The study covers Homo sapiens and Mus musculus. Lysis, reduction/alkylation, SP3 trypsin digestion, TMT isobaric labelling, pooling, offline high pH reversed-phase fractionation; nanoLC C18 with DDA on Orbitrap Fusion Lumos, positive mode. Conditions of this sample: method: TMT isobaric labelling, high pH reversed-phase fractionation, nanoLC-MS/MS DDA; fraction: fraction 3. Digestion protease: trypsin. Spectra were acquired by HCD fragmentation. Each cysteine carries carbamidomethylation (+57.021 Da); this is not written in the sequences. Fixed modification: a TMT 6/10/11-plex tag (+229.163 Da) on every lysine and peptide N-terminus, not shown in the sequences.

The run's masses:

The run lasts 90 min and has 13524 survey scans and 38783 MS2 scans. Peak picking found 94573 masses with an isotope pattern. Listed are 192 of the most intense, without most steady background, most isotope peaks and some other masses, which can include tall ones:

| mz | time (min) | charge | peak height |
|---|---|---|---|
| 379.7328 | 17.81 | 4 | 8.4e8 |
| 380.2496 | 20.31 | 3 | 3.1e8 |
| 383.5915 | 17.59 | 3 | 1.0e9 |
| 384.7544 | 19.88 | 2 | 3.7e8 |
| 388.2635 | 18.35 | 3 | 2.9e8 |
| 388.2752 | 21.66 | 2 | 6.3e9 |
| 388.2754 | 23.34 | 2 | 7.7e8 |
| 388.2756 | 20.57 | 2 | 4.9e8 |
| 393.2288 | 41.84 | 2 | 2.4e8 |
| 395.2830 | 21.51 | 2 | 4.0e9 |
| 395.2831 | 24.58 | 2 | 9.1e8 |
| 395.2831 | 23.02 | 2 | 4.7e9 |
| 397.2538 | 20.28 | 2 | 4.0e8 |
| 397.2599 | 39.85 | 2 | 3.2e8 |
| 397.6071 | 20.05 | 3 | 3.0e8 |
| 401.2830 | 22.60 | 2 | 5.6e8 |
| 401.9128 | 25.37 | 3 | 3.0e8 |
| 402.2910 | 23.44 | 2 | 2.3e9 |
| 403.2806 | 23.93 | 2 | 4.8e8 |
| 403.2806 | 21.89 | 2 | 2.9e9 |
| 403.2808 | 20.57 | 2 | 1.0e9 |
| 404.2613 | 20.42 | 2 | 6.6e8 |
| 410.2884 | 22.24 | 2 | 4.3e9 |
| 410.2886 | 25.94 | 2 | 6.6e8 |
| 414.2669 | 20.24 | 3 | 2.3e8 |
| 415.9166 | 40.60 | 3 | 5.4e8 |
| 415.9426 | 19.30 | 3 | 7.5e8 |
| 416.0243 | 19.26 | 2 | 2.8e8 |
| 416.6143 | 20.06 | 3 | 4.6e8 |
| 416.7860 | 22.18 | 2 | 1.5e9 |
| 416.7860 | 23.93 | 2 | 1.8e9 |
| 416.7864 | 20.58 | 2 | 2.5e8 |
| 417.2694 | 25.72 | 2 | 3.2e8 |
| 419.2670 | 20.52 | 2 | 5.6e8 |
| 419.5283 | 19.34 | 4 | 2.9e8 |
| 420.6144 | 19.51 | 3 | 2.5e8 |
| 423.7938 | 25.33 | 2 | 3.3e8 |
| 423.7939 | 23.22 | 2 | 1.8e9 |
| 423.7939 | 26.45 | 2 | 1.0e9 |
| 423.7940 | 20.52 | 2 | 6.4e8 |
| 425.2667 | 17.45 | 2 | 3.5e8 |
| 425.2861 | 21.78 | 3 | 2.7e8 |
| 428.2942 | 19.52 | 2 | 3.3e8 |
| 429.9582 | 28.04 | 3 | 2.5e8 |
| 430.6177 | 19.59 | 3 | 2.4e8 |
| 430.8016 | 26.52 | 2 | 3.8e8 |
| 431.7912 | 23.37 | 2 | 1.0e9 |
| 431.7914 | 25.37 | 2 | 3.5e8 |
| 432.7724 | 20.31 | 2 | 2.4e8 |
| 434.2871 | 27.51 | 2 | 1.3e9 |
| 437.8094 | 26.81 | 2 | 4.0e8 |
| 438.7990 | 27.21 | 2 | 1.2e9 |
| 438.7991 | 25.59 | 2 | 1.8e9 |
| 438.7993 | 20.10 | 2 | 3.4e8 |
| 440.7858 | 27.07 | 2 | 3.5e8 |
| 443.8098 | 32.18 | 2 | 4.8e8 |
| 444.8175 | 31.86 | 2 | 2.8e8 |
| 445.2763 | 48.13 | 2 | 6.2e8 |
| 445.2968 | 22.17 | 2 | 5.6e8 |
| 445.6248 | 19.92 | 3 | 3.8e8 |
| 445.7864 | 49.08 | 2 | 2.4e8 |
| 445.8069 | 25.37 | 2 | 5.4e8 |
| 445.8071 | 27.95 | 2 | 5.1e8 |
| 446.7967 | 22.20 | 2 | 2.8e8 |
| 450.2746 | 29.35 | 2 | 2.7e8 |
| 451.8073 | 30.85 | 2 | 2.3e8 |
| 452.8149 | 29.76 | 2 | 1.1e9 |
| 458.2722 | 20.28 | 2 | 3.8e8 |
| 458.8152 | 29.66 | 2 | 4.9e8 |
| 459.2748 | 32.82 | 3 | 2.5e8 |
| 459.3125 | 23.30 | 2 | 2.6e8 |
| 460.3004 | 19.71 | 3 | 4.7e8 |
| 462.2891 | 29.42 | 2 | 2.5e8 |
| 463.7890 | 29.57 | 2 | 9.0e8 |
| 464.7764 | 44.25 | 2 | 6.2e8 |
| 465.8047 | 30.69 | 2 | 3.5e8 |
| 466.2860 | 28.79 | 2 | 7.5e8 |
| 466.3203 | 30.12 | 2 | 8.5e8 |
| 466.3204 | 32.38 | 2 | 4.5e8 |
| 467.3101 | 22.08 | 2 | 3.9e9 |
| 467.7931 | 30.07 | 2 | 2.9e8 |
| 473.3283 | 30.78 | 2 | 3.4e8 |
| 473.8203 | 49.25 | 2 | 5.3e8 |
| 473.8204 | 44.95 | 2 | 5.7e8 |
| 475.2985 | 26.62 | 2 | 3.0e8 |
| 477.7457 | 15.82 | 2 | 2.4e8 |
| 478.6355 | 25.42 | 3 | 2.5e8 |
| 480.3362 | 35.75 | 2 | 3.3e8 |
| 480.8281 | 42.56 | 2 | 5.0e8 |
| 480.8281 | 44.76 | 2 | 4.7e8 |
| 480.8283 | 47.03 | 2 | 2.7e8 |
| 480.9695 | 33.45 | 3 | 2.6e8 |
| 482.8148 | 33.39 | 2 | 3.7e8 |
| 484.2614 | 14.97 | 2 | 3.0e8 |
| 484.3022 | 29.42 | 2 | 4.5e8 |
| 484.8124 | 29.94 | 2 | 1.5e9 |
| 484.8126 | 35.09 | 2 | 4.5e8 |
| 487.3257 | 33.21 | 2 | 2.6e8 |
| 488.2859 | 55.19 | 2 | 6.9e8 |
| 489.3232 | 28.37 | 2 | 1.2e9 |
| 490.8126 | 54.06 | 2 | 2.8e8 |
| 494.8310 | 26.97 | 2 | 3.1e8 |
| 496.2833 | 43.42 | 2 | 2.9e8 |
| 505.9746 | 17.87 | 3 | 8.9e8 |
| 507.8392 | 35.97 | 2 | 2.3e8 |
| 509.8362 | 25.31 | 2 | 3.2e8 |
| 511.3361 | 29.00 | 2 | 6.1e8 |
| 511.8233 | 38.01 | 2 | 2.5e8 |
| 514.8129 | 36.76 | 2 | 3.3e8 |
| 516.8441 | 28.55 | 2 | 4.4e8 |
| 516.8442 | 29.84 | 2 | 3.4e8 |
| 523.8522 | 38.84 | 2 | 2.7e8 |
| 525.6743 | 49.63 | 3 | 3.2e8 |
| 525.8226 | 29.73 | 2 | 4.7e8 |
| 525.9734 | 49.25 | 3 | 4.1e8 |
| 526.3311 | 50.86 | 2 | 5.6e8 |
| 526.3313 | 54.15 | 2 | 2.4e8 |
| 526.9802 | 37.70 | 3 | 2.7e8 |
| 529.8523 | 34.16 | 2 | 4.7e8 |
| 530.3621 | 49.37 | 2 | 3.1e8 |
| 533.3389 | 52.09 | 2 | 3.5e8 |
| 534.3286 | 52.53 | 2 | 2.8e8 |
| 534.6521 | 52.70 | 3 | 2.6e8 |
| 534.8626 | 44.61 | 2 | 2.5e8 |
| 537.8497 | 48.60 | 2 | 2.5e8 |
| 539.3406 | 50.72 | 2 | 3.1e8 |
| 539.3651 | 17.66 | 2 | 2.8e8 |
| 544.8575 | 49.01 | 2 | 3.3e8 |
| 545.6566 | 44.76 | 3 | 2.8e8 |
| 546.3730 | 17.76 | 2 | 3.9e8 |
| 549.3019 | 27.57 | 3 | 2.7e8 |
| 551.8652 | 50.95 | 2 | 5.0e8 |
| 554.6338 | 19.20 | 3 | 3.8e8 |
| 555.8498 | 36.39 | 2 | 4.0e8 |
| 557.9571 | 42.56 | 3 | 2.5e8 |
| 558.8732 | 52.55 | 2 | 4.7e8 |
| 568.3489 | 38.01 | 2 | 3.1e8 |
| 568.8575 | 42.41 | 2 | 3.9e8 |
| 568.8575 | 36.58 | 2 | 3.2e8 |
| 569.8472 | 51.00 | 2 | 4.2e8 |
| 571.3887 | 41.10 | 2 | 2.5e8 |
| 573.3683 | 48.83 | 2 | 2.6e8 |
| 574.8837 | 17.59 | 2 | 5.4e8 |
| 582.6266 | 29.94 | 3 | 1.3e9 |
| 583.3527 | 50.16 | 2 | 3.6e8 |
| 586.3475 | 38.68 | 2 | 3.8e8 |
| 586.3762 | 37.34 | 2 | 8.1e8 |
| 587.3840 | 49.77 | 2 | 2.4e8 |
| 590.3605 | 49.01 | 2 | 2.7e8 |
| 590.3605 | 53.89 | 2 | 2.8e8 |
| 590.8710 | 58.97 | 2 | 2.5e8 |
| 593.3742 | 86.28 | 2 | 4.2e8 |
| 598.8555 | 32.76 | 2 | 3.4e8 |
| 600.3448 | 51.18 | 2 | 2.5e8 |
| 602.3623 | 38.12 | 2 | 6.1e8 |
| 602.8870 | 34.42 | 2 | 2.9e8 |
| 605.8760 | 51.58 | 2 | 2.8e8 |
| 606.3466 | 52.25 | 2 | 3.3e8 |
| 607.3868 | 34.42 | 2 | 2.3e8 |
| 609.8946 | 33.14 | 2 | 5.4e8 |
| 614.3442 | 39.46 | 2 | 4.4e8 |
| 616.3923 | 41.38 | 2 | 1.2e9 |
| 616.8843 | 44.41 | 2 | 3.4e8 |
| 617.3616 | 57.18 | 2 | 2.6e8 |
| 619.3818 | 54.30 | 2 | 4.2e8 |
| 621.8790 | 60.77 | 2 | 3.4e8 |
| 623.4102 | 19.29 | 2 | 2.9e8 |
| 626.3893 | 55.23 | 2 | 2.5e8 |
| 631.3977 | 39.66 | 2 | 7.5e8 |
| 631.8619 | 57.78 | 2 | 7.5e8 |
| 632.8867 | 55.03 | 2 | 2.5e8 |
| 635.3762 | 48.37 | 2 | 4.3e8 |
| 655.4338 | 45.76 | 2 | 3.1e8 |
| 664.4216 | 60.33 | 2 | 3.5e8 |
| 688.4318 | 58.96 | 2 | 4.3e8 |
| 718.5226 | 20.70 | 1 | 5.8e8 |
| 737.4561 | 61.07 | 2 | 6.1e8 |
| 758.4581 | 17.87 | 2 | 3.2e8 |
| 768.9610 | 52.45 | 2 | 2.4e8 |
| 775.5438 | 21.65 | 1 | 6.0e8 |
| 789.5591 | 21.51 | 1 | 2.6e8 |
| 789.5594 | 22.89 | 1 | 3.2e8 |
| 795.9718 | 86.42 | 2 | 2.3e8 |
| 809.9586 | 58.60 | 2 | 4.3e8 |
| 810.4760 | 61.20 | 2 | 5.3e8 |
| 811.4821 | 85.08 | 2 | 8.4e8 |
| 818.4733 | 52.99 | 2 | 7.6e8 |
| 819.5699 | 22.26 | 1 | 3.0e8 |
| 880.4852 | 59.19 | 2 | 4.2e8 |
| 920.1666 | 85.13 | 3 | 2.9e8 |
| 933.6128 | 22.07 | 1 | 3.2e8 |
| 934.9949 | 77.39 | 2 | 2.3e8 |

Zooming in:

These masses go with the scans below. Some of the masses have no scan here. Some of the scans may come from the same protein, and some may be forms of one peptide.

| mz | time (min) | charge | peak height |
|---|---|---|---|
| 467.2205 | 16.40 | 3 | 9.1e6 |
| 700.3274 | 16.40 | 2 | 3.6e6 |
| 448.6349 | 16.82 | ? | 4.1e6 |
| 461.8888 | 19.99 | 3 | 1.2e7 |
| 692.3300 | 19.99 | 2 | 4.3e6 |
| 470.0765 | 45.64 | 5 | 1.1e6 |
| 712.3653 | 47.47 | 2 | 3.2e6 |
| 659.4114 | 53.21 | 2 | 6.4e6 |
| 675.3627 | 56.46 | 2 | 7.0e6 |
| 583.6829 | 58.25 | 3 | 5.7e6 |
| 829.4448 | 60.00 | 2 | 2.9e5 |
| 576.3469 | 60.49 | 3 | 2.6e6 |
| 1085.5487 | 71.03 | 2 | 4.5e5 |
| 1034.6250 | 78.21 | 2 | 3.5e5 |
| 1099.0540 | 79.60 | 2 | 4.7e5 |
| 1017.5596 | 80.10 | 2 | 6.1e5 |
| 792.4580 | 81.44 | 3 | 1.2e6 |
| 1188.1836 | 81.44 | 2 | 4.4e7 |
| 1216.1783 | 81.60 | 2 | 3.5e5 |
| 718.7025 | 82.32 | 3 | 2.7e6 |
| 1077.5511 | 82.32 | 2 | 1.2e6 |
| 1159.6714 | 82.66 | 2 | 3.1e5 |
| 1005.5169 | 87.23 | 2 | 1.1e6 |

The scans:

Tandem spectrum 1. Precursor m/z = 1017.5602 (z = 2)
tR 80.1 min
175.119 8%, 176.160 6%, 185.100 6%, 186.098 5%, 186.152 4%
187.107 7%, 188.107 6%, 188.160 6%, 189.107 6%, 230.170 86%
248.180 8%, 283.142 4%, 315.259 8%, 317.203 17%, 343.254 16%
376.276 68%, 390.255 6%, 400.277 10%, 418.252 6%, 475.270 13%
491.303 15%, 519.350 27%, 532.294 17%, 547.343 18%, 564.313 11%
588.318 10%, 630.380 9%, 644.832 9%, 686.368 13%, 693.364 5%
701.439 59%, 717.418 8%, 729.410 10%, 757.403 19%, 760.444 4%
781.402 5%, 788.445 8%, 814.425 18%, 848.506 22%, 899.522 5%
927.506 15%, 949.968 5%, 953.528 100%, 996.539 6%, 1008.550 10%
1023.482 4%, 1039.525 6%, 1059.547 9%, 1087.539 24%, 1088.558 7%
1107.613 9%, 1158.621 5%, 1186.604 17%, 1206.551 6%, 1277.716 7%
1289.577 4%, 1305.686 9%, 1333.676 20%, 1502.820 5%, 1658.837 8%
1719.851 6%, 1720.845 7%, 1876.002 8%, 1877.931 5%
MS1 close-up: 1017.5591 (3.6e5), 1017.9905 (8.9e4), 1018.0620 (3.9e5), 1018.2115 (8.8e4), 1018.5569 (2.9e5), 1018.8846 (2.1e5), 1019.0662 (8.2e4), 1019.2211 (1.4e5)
Peak assignments: y1 376.276, y2 491.303, y4 701.439, y5 848.506, y7 1107.613, y9 1277.716, y12 1502.820, b1 317.203, b2 418.252, b3 475.270, b4 532.294, b6 686.368, b7 757.403, b8 814.425, b9 927.506, b10 1087.539, b11 1186.604, b12 1333.676, b15 1658.837, a2 390.255, a7 729.410, a10 1059.547, a11 1158.621, a12 1305.686, parent-H2O²⁺ 1008.550, internal GPGA 283.142, intact tag 230.170
Proposed peptides:
  STGGPGAGLCVFPLDK (very high, 99%)

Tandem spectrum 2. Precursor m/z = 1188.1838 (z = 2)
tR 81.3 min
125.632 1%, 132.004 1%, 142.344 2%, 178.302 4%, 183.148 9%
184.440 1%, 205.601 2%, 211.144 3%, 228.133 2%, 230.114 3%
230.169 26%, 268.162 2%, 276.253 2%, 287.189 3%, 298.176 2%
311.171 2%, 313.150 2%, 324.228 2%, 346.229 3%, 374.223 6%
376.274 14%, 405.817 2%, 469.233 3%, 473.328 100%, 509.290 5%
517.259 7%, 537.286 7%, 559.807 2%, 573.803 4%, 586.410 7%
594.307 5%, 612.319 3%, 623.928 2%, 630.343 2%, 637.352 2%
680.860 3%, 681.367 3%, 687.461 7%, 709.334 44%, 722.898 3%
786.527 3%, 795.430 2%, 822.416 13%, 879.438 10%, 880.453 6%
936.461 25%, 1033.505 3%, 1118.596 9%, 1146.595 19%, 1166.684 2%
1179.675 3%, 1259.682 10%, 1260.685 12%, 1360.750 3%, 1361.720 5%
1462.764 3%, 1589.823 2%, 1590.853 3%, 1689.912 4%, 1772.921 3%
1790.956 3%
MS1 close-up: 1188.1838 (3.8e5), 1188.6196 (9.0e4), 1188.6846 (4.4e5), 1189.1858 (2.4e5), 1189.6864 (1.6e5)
Peak assignments: y1 376.274, y2 473.328, y3 586.410, y4 687.461, y5 786.527, b1 287.189, b2 374.223, b3 537.286, b4 594.307, b5 709.334, b6 822.416, b7 879.438, b8 936.461, b9 1033.505, b10 1146.595, b11 1259.682, b14 1589.823, b16-NH3 1772.921, a2 346.229, a3 509.290, a10 1118.596, parent-NH3²⁺ 1179.675, internal PI-CO 183.148, internal PI 211.144, internal QV 228.133, internal TQ 230.114, internal GPI 268.162, internal PII 324.228, intact tag 230.169, b11 iso1 1260.685
Proposed peptides:
  GSYGDLGGPIITTQVTIPK (very high, 99%)

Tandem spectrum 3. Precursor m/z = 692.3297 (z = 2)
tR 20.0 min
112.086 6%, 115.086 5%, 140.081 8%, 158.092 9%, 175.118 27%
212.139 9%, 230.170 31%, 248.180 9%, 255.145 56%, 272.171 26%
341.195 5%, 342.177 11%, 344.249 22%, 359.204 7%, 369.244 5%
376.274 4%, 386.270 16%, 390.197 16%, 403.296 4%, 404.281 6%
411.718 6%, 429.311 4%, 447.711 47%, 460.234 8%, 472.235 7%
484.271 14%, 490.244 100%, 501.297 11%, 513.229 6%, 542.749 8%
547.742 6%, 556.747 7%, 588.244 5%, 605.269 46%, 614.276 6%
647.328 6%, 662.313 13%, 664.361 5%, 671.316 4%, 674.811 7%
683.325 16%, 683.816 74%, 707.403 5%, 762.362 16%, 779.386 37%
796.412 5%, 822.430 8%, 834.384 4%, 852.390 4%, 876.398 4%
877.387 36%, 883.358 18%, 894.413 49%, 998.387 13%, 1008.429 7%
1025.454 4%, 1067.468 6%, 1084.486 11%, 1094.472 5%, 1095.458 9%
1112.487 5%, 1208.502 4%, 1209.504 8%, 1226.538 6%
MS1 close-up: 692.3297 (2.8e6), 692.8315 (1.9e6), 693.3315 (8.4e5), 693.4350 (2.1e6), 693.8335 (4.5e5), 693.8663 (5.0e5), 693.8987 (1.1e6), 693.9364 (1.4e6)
Peak assignments: y1 175.118, y2 272.171, y3 359.204, y4 490.244, y5 605.269, y7 883.358, y8 998.387, b1 386.270, b2 501.297, b3 664.361, b4 779.386, b4²⁺ 390.197, b5 894.413, b5²⁺ 447.711, b6 1025.454, b6²⁺ 513.229, b7 1112.487, b7²⁺ 556.747, y1-NH3 158.092, y2-NH3 255.145, y3-H2O 341.195, y3-NH3 342.177, y4-H2O 472.235, y5-NH3 588.244, b2-NH3 484.271, b3-NH3 647.328, b4-NH3 762.362, b5-H2O 876.398, b5-NH3 877.387, b6-NH3 1008.429, b7-H2O 1094.472, b7-NH3 1095.458, b7-H2O²⁺ 547.742, a7 1084.486, parent-H2O²⁺ 683.325, parent-NH3²⁺ 683.816, imm. R-NH3 112.086, intact tag 230.170
Proposed peptides:
  RDYDDMSPR (very high, 99%)

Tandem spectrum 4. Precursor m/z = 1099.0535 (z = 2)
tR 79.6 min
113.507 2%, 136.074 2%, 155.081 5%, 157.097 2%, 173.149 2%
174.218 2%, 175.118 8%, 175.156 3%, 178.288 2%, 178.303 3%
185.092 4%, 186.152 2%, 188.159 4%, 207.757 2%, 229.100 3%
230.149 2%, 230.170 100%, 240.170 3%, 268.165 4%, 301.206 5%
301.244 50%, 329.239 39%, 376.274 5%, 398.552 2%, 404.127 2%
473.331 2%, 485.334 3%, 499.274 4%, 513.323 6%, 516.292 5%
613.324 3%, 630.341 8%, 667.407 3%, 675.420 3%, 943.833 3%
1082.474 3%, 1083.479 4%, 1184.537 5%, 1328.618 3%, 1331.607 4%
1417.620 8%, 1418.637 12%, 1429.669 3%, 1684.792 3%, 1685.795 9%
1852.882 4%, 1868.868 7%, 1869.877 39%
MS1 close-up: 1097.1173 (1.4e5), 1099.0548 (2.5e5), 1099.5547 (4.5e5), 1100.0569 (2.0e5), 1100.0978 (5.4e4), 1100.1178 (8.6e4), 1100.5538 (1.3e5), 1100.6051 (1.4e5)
Peak assignments: y1 175.118, y4 516.292, y5 630.341, y8 1082.474, y11 1417.620, y14 1684.792, y16 1868.868, b1 329.239, b3 513.323, b5 667.407, y4-NH3 499.274, y5-NH3 613.324, a1 301.244, a3 485.334, internal PGI 268.165, imm. Y 136.074, intact tag 230.170
Proposed peptides:
  VPSPGISFTYCENPMIR (very high, 99%)

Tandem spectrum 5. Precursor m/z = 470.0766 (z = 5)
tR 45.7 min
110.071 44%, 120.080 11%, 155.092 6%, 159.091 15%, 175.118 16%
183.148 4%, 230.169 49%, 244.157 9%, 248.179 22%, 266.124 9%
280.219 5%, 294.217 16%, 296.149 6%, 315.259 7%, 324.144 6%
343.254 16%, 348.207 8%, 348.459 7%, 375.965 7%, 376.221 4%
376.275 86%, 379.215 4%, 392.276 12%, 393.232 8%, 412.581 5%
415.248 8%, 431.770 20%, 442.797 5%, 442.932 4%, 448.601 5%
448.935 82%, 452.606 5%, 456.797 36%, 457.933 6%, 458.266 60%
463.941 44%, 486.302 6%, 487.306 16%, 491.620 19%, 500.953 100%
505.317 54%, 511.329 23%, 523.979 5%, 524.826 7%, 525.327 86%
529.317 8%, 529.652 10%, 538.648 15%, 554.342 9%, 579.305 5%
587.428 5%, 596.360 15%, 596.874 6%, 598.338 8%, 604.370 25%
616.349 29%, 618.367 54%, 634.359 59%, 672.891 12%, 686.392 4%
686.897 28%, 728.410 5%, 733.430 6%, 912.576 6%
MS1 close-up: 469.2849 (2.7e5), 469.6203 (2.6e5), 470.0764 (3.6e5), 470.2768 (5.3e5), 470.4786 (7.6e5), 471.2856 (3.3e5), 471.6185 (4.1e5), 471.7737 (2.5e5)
Peak assignments: y1 376.275, y2 505.317, y3 634.359, y4 733.430, b1 587.428, b1²⁺ 294.217, b3²⁺ 392.276, b4²⁺ 456.797, b5²⁺ 525.327, b6²⁺ 618.367, b6³⁺ 412.581, b7²⁺ 686.897, b7³⁺ 458.266, b8³⁺ 500.953, b9³⁺ 538.648, y2-H2O 487.306, y2-H2O²⁺ 244.157, y3-H2O 616.349, y5-NH3²⁺ 415.248, internal HQ 266.124, internal HW-CO 296.149, internal HW 324.144, imm. H 110.071, imm. W 159.091, intact tag 230.169
Proposed peptides:
  KPVEHWHQLVEEK (very high, 99%)

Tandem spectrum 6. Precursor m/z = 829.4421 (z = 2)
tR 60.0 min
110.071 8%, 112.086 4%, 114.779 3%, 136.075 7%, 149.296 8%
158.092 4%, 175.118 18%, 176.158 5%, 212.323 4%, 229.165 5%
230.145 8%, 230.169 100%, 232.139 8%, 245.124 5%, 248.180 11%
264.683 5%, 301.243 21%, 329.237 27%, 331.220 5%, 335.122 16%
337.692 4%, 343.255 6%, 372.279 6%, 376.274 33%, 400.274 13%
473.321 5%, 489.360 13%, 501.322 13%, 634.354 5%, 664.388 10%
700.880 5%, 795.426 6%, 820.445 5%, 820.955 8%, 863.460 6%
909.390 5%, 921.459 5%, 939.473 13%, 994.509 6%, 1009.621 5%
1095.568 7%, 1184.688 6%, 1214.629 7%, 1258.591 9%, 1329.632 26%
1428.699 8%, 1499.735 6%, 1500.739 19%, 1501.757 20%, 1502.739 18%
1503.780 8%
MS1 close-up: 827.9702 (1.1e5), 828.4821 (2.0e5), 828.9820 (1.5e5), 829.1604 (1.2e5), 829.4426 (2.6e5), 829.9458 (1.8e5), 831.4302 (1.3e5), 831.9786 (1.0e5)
Peak assignments: y1 175.118, y9 863.460, y10 994.509, y12 1258.591, y13 1329.632, b1 329.237, b2 400.274, b3 501.322, b4 664.388, b5 795.426, b7 939.473, b9 1095.568, y1-NH3 158.092, y2-NH3 245.124, b7-H2O 921.459, a1 301.243, a2 372.279, a3 473.321, parent-H2O²⁺ 820.445, imm. R-NH3 112.086, imm. Y 136.075, intact tag 230.169
Proposed peptides:
  VATYMSGVGLTSSR (very high, 99%)

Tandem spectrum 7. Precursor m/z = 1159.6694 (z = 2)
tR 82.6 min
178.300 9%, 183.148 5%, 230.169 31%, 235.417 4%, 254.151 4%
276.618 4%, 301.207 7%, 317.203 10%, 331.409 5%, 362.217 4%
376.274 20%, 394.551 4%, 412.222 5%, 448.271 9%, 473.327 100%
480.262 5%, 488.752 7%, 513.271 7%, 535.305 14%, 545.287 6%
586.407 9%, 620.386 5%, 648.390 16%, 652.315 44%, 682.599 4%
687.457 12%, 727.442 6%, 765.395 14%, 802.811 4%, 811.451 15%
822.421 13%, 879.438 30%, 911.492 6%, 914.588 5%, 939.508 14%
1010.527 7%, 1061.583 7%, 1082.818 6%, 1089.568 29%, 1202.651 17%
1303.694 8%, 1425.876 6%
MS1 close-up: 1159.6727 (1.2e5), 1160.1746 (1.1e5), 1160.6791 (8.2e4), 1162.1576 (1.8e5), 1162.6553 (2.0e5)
Against scan 2, the neutral mass is about 57.03 Da lighter. Recurring here: that scan's y1, y2, y3 and y4. Moved by the same mass: that scan's b2 to 317.203 (b1 here), b3 to 480.262 (b2 here), b5 to 652.315 (b4 here), b6 to 765.395 (b5 here), b7 to 822.421 (b6 here).
Peak assignments: y1 376.274, y2 473.327, y3 586.407, y4 687.457, y6 914.588, b1 317.203, b2 480.262, b4 652.315, b5 765.395, b6 822.421, b7 879.438, b9 1089.568, b10 1202.651, b11 1303.694, a9 1061.583, intact tag 230.169
Proposed peptides:
  SYGDLGGPIITTQVTIPK (very high, 99%)

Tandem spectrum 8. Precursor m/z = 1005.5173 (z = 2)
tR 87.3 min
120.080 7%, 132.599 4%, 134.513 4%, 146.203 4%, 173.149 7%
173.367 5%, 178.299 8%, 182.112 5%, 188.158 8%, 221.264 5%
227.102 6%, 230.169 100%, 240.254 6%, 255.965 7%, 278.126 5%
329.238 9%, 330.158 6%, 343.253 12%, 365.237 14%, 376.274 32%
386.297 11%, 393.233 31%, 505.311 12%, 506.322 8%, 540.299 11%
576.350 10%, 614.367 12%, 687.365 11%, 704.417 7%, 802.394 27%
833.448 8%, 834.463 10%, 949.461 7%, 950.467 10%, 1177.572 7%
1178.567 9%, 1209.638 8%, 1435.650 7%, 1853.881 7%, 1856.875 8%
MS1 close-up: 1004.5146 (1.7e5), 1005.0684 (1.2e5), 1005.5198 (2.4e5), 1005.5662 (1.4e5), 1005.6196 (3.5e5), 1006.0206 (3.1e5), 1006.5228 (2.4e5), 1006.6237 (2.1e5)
Peak assignments: y1 376.274, y2 505.311, y3 576.350, y4 704.417, y5 833.448, b1 393.233, b2 540.299, b3 687.365, b4 802.394, b5 949.461, b7 1177.572, a1 365.237, imm. F 120.080, intact tag 230.169, b7 iso1 1178.567
Proposed peptides:
  YFFDFLDEQAEK (very high, 99%)

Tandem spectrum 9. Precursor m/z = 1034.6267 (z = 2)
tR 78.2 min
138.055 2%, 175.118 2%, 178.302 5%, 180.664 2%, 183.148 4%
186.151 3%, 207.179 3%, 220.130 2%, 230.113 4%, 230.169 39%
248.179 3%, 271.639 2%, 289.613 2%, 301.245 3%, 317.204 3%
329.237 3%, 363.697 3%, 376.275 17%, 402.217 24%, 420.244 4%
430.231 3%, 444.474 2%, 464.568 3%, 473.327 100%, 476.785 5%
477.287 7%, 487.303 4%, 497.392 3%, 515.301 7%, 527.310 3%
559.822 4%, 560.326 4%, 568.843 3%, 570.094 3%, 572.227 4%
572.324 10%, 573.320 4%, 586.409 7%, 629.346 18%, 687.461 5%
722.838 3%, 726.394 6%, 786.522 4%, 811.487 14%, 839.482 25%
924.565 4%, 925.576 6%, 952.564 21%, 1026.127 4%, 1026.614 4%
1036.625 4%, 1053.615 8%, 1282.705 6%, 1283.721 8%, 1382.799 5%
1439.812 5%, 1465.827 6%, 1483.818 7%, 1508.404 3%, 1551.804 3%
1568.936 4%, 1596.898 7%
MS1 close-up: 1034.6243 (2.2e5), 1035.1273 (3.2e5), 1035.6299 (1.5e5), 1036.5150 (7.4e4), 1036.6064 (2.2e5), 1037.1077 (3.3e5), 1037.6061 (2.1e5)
Against scan 7, the neutral mass is about 250.09 Da lighter. Recurring here: that scan's y1, y2, y3 and y4. Shifted by that mass: that scan's b5 to 515.301 (b3 here), b6 to 572.324 (b4 here), b7 to 629.346 (b5 here), b9 to 839.482 (b7 here), b10 to 952.564 (b8 here).
Peak assignments: y1 376.275, y2 473.327, y3 586.409, y4 687.461, y5 786.522, b2 402.217, b3 515.301, b4 572.324, b5 629.346, b6 726.394, b7 839.482, b8 952.564, b9 1053.615, b11 1282.705, b13-NH3 1465.827, a3 487.303, a7 811.487, a8 924.565, parent-NH3²⁺ 1026.127, internal TQ 230.113, internal TTQV 430.231, intact tag 230.169
Proposed peptides:
  GDLGGPIITTQVTIPK (very high, 99%)

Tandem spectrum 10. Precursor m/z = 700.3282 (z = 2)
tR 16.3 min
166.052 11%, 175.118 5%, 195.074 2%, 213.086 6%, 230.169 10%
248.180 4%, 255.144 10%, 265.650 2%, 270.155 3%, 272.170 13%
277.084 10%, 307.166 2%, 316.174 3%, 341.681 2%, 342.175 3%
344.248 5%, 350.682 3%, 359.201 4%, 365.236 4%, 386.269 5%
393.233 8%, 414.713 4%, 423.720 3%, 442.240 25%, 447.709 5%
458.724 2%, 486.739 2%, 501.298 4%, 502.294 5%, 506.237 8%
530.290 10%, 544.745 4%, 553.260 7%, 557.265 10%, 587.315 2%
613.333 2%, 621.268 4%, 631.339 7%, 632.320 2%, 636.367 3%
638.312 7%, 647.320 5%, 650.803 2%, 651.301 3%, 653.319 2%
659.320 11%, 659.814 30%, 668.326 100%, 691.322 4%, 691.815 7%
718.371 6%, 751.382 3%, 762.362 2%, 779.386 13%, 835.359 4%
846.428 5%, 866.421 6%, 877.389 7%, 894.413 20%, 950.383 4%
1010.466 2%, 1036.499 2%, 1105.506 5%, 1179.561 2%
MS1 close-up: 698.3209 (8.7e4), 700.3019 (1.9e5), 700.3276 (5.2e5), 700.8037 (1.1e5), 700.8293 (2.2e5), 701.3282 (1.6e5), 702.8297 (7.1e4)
Against scan 3, this peptide measures about 16.00 Da heavier. The peaks in common include that scan's b1, b2, b4, b5, b5²⁺, y1, y2 and y3. Shifted by that mass: that scan's y4 to 506.237, y5 to 621.268.
Peak assignments: y1 175.118, y2 272.170, y3 359.201, y4 506.237, y5 621.268, b1 386.269, b2 501.298, b4 779.386, b5 894.413, b5²⁺ 447.709, y2-NH3 255.144, y3-NH3 342.175, y4-CH4SO 442.240, y5-CH4SO 557.265, y7-CH4SO 835.359, y8-CH4SO 950.383, b4-NH3 762.362, b5-NH3 877.389, a3 636.367, a5 866.421, parent-CH4SO²⁺ 668.326, parent-H2O²⁺ 691.322, parent-NH3²⁺ 691.815, intact tag 230.169
Proposed peptides:
  RDYDDM(+15.99)SPR (very high, 99%)

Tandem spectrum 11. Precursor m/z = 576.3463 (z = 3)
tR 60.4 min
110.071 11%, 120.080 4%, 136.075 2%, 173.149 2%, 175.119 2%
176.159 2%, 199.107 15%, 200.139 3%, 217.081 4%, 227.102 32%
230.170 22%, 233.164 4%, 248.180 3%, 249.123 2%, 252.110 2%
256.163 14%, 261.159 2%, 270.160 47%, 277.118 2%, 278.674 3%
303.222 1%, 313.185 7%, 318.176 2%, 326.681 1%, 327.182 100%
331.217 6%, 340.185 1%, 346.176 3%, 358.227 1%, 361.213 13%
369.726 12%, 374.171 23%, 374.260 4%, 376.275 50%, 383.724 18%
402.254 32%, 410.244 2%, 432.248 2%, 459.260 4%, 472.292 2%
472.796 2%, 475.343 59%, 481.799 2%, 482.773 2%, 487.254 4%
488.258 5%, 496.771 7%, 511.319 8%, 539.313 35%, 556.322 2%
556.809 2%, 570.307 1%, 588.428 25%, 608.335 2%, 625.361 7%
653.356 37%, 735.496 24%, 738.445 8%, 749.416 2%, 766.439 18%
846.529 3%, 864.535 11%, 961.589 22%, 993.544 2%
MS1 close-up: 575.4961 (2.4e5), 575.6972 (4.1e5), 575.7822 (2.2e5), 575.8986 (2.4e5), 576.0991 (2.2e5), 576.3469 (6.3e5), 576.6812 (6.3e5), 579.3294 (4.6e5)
Peak assignments: y1 376.275, y2 475.343, y3 588.428, y4 735.496, y5 864.535, y6 961.589, b1 331.217, b2 402.254, b3 539.313, b3²⁺ 270.160, b4 653.356, b4²⁺ 327.182, b5 766.439, b5²⁺ 383.724, b6²⁺ 432.248, b7²⁺ 496.771, b8²⁺ 570.307, y5-H2O 846.529, y6-H2O²⁺ 472.292, b4-H2O²⁺ 318.176, b5-NH3 749.416, b7-NH3²⁺ 488.258, a1 303.222, a2 374.260, a3 511.319, a4 625.361, a5 738.445, internal PE-CO 199.107, internal PE 227.102, internal FI-CO 233.164, internal EF-CO 249.123, internal HN 252.110, internal FI 261.159, internal EF 277.118, internal LPE 340.185, internal PEF 374.171, internal LPEF 487.254, imm. H 110.071, imm. F 120.080, intact tag 230.170, y6-H2O²⁺ iso1 472.796
Proposed peptides:
  TAHNLPEFIVK (very high, 99%)

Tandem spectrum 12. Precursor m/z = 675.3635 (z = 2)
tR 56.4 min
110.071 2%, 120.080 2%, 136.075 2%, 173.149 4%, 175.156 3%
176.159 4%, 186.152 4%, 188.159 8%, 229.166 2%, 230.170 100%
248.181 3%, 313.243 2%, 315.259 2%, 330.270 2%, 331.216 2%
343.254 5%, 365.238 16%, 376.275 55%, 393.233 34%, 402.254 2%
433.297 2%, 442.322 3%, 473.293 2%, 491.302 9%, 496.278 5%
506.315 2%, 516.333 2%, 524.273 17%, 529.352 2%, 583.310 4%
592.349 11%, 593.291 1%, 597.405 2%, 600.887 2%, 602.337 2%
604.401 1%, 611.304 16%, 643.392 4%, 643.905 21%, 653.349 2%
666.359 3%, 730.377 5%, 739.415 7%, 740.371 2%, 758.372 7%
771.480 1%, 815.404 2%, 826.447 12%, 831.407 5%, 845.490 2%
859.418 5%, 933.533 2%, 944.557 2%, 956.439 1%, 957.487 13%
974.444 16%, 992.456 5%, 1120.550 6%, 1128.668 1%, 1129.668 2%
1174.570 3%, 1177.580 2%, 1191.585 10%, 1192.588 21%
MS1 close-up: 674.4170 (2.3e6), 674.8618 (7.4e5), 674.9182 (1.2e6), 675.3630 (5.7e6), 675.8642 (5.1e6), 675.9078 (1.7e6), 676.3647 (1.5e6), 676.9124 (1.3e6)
Peak assignments: y1 376.275, y2 491.302, y3 592.349, y4 739.415, y5 826.447, y6 957.487, b1 393.233, b2 524.273, b3 611.304, b4 758.372, b5 859.418, b6 974.444, y2-H2O 473.293, b3-H2O 593.291, b6-H2O 956.439, a1 365.238, a2 496.278, a3 583.310, a4 730.377, parent-H2O²⁺ 666.359, imm. F 120.080, imm. Y 136.075, intact tag 230.170
Proposed peptides:
  YMSFTDK (very high, 99%)

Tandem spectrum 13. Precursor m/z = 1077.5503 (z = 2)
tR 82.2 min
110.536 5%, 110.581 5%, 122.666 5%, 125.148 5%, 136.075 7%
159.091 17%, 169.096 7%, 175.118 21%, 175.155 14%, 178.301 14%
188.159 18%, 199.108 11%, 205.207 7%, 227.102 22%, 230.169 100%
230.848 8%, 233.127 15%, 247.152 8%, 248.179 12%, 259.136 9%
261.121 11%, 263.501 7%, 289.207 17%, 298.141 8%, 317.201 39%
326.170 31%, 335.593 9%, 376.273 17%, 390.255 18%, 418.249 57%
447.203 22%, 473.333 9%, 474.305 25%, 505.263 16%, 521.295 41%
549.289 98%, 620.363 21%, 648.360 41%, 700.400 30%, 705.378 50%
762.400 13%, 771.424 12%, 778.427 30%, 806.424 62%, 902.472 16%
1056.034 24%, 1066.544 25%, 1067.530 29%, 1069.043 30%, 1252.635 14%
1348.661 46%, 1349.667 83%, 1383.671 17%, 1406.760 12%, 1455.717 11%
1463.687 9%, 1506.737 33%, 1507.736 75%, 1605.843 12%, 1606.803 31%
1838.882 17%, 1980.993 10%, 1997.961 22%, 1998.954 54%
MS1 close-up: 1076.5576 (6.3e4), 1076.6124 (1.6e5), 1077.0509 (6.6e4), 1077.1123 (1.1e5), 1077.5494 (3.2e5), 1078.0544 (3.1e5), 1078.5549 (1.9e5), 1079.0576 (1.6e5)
Peak assignments: y1 175.118, y4 474.305, y6 700.400, y7 771.424, y8 902.472, y11 1348.661, y13 1506.737, b1 317.201, b2 418.249, b3 549.289, b4 648.360, b5 705.378, b6 806.424, b8 1066.544, b9 1252.635, b10 1383.671, y2-NH3 259.136, a1 289.207, a2 390.255, a3 521.295, a4 620.363, a6 778.427, parent-NH3²⁺ 1069.043, internal AP 169.096, internal TP 199.108, internal PE 227.102, internal PY-CO 233.127, internal PY 261.121, internal APE 298.141, internal PEV 326.170, internal PYW 447.203, imm. Y 136.075, imm. W 159.091, intact tag 230.169
Proposed peptides:
  STMVGTPYWMAPEVVTR (very high, 99%)

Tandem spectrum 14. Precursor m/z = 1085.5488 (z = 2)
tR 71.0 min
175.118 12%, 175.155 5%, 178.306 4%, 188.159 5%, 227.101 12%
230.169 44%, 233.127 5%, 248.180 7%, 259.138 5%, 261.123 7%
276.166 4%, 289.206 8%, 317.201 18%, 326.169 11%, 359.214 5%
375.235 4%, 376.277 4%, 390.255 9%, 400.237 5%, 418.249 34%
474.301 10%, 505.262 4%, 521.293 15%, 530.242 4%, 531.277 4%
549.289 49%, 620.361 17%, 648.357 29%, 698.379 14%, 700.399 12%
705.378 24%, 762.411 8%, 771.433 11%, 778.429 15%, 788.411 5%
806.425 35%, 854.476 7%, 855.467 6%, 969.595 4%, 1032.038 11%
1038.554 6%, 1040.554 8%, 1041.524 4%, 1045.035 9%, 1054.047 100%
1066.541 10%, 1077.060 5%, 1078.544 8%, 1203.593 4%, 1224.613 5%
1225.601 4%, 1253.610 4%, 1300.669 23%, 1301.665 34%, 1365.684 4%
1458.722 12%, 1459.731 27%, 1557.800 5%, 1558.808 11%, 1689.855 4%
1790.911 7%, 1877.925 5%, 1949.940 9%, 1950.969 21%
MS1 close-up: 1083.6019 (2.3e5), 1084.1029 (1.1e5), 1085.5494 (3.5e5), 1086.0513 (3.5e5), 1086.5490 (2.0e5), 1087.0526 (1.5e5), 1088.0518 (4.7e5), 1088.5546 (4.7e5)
Compared with scan 13, this peptide measures about 16.00 Da heavier. Recurring here: that scan's b4, b5, b6, b8, y1, y4, y6 and y7.
Peak assignments: y1 175.118, y2 276.166, y3 375.235, y4 474.301, y6 700.399, y7 771.433, b1 317.201, b2 418.249, b3 549.289, b4 648.357, b5 705.378, b6 806.425, b8 1066.541, y2-NH3 259.138, y8-CH4SO 854.476, y9-CH4SO 1040.554, y11-CH4SO 1300.669, y14-CH4SO 1557.800, b2-H2O 400.237, b3-H2O 531.277, b6-H2O 788.411, a1 289.206, a2 390.255, a3 521.293, a4 620.361, a6 778.429, internal PEV 326.169, intact tag 230.169, y11-CH4SO iso1 1301.665
Proposed peptides:
  STMVGTPYWM(+15.99)APEVVTR (very high, 99%)

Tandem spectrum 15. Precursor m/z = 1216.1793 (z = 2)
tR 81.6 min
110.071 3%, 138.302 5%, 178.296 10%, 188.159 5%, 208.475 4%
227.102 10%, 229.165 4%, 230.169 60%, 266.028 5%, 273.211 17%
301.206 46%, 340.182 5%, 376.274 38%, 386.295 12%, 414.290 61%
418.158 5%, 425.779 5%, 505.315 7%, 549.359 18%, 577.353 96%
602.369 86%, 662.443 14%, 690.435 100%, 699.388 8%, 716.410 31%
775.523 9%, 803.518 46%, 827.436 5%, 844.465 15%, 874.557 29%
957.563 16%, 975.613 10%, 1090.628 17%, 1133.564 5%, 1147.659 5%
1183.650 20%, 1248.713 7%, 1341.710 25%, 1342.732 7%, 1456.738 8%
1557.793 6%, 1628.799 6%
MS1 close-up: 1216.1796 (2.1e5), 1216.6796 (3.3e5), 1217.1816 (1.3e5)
Peak assignments: y1 376.274, y2 505.315, y3 602.369, y4 716.410, y5 844.465, y6 957.563, y8 1183.650, y10 1341.710, y11 1456.738, y12 1557.793, b1 301.206, b2 414.290, b3 577.353, b4 690.435, b5 803.518, b6 874.557, b7 975.613, b8 1090.628, b9 1147.659, b10 1248.713, y4-NH3 699.388, y5-NH3 827.436, a1 273.211, a2 386.295, a3 549.359, a4 662.443, a5 775.523, internal PE 227.102, intact tag 230.169
Proposed peptides:
  ALYLIATN(+0.98)GTPELQNPEK (very high, 99%)

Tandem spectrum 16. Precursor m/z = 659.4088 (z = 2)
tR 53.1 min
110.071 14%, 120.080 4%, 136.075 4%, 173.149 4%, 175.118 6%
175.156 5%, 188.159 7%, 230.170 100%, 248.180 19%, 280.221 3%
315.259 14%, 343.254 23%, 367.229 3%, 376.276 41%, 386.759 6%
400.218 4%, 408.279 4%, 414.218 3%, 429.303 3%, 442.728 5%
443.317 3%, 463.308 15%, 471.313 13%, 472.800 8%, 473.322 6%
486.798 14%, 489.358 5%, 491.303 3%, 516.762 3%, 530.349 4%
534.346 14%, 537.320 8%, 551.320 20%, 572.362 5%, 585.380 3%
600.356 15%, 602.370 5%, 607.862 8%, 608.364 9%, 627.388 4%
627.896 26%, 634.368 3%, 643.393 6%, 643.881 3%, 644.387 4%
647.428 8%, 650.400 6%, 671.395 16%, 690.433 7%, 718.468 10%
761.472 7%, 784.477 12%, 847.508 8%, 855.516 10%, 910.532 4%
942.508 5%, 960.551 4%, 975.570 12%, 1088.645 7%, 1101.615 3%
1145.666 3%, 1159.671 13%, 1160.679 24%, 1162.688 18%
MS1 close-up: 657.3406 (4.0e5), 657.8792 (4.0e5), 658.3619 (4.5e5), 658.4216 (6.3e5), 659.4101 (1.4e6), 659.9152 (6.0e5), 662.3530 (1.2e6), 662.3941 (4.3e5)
Peak assignments: y1 376.276, y2 463.308, y3 534.346, y4 647.428, y5 718.468, y6 847.508, y7 975.570, b1 343.254, b2 471.313, b3 600.356, b4 671.395, b5 784.477, b6 855.516, a1 315.259, a2 443.317, a3 572.362, parent-H2O²⁺ 650.400, intact tag 230.170
Proposed peptides:
  LQEALASK (very high, 99%)

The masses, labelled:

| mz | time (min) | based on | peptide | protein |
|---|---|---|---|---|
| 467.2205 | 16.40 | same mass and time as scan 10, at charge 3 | RDYDDM(+15.99)SPR | Hnrnpk |
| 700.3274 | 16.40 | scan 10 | RDYDDM(+15.99)SPR | Hnrnpk |
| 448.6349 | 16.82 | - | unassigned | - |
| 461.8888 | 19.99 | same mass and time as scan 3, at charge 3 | RDYDDMSPR | Hnrnpk |
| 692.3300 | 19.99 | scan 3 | RDYDDMSPR | Hnrnpk |
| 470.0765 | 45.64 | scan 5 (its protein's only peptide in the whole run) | KPVEHWHQLVEEK | Syt3 (rests on one peptide) |
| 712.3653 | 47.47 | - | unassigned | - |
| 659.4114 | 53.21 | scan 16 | LQEALASK | Golga3 |
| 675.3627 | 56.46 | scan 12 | YMSFTDK | Pak1 |
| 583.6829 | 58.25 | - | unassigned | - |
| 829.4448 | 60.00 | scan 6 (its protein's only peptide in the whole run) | VATYMSGVGLTSSR | Nudt14 (rests on one peptide) |
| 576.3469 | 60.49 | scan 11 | TAHNLPEFIVK | Plxnb2 |
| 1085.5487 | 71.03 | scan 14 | STMVGTPYWM(+15.99)APEVVTR | Pak1 (or a close relative) |
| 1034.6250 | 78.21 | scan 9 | GDLGGPIITTQVTIPK | Hnrnpk |
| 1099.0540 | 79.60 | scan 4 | VPSPGISFTYCENPMIR | Plxnb2 |
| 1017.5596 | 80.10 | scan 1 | STGGPGAGLCVFPLDK | Plxnb2 |
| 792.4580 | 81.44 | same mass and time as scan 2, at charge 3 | GSYGDLGGPIITTQVTIPK | Hnrnpk |
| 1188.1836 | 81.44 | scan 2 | GSYGDLGGPIITTQVTIPK | Hnrnpk |
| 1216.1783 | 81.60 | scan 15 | ALYLIATN(+0.98)GTPELQNPEK | Pak1 (or a close relative) |
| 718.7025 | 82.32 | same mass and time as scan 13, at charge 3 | STMVGTPYWMAPEVVTR | Pak1 (or a close relative) |
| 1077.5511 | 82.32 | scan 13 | STMVGTPYWMAPEVVTR | Pak1 (or a close relative) |
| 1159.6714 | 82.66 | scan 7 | SYGDLGGPIITTQVTIPK | Hnrnpk |
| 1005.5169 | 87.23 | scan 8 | YFFDFLDEQAEK | Plxnb2 |

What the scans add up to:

- Scans 1, 4, 8 and 11: 4 peptides of Plexin-B2 (Plxnb2, B2RXS4). These scans cover residues 304-319, 973-989, 1170-1180 and 1660-1671 of its 1842 residues.
- Scans 2, 3, 7, 9 and 10: 4 peptides of Heterogeneous nuclear ribonucleoprotein K (Hnrnpk, P61979). These scans cover residues 278-286 and 378-396 of its 463 residues.
- Scans 12, 13, 14 and 15: 3 peptides of Serine/threonine-protein kinase PAK 1 (Pak1, O88643). These scans cover residues 142-148, 422-438 and 472-489 of its 545 residues. 2 of the peptides could also come from a close relative.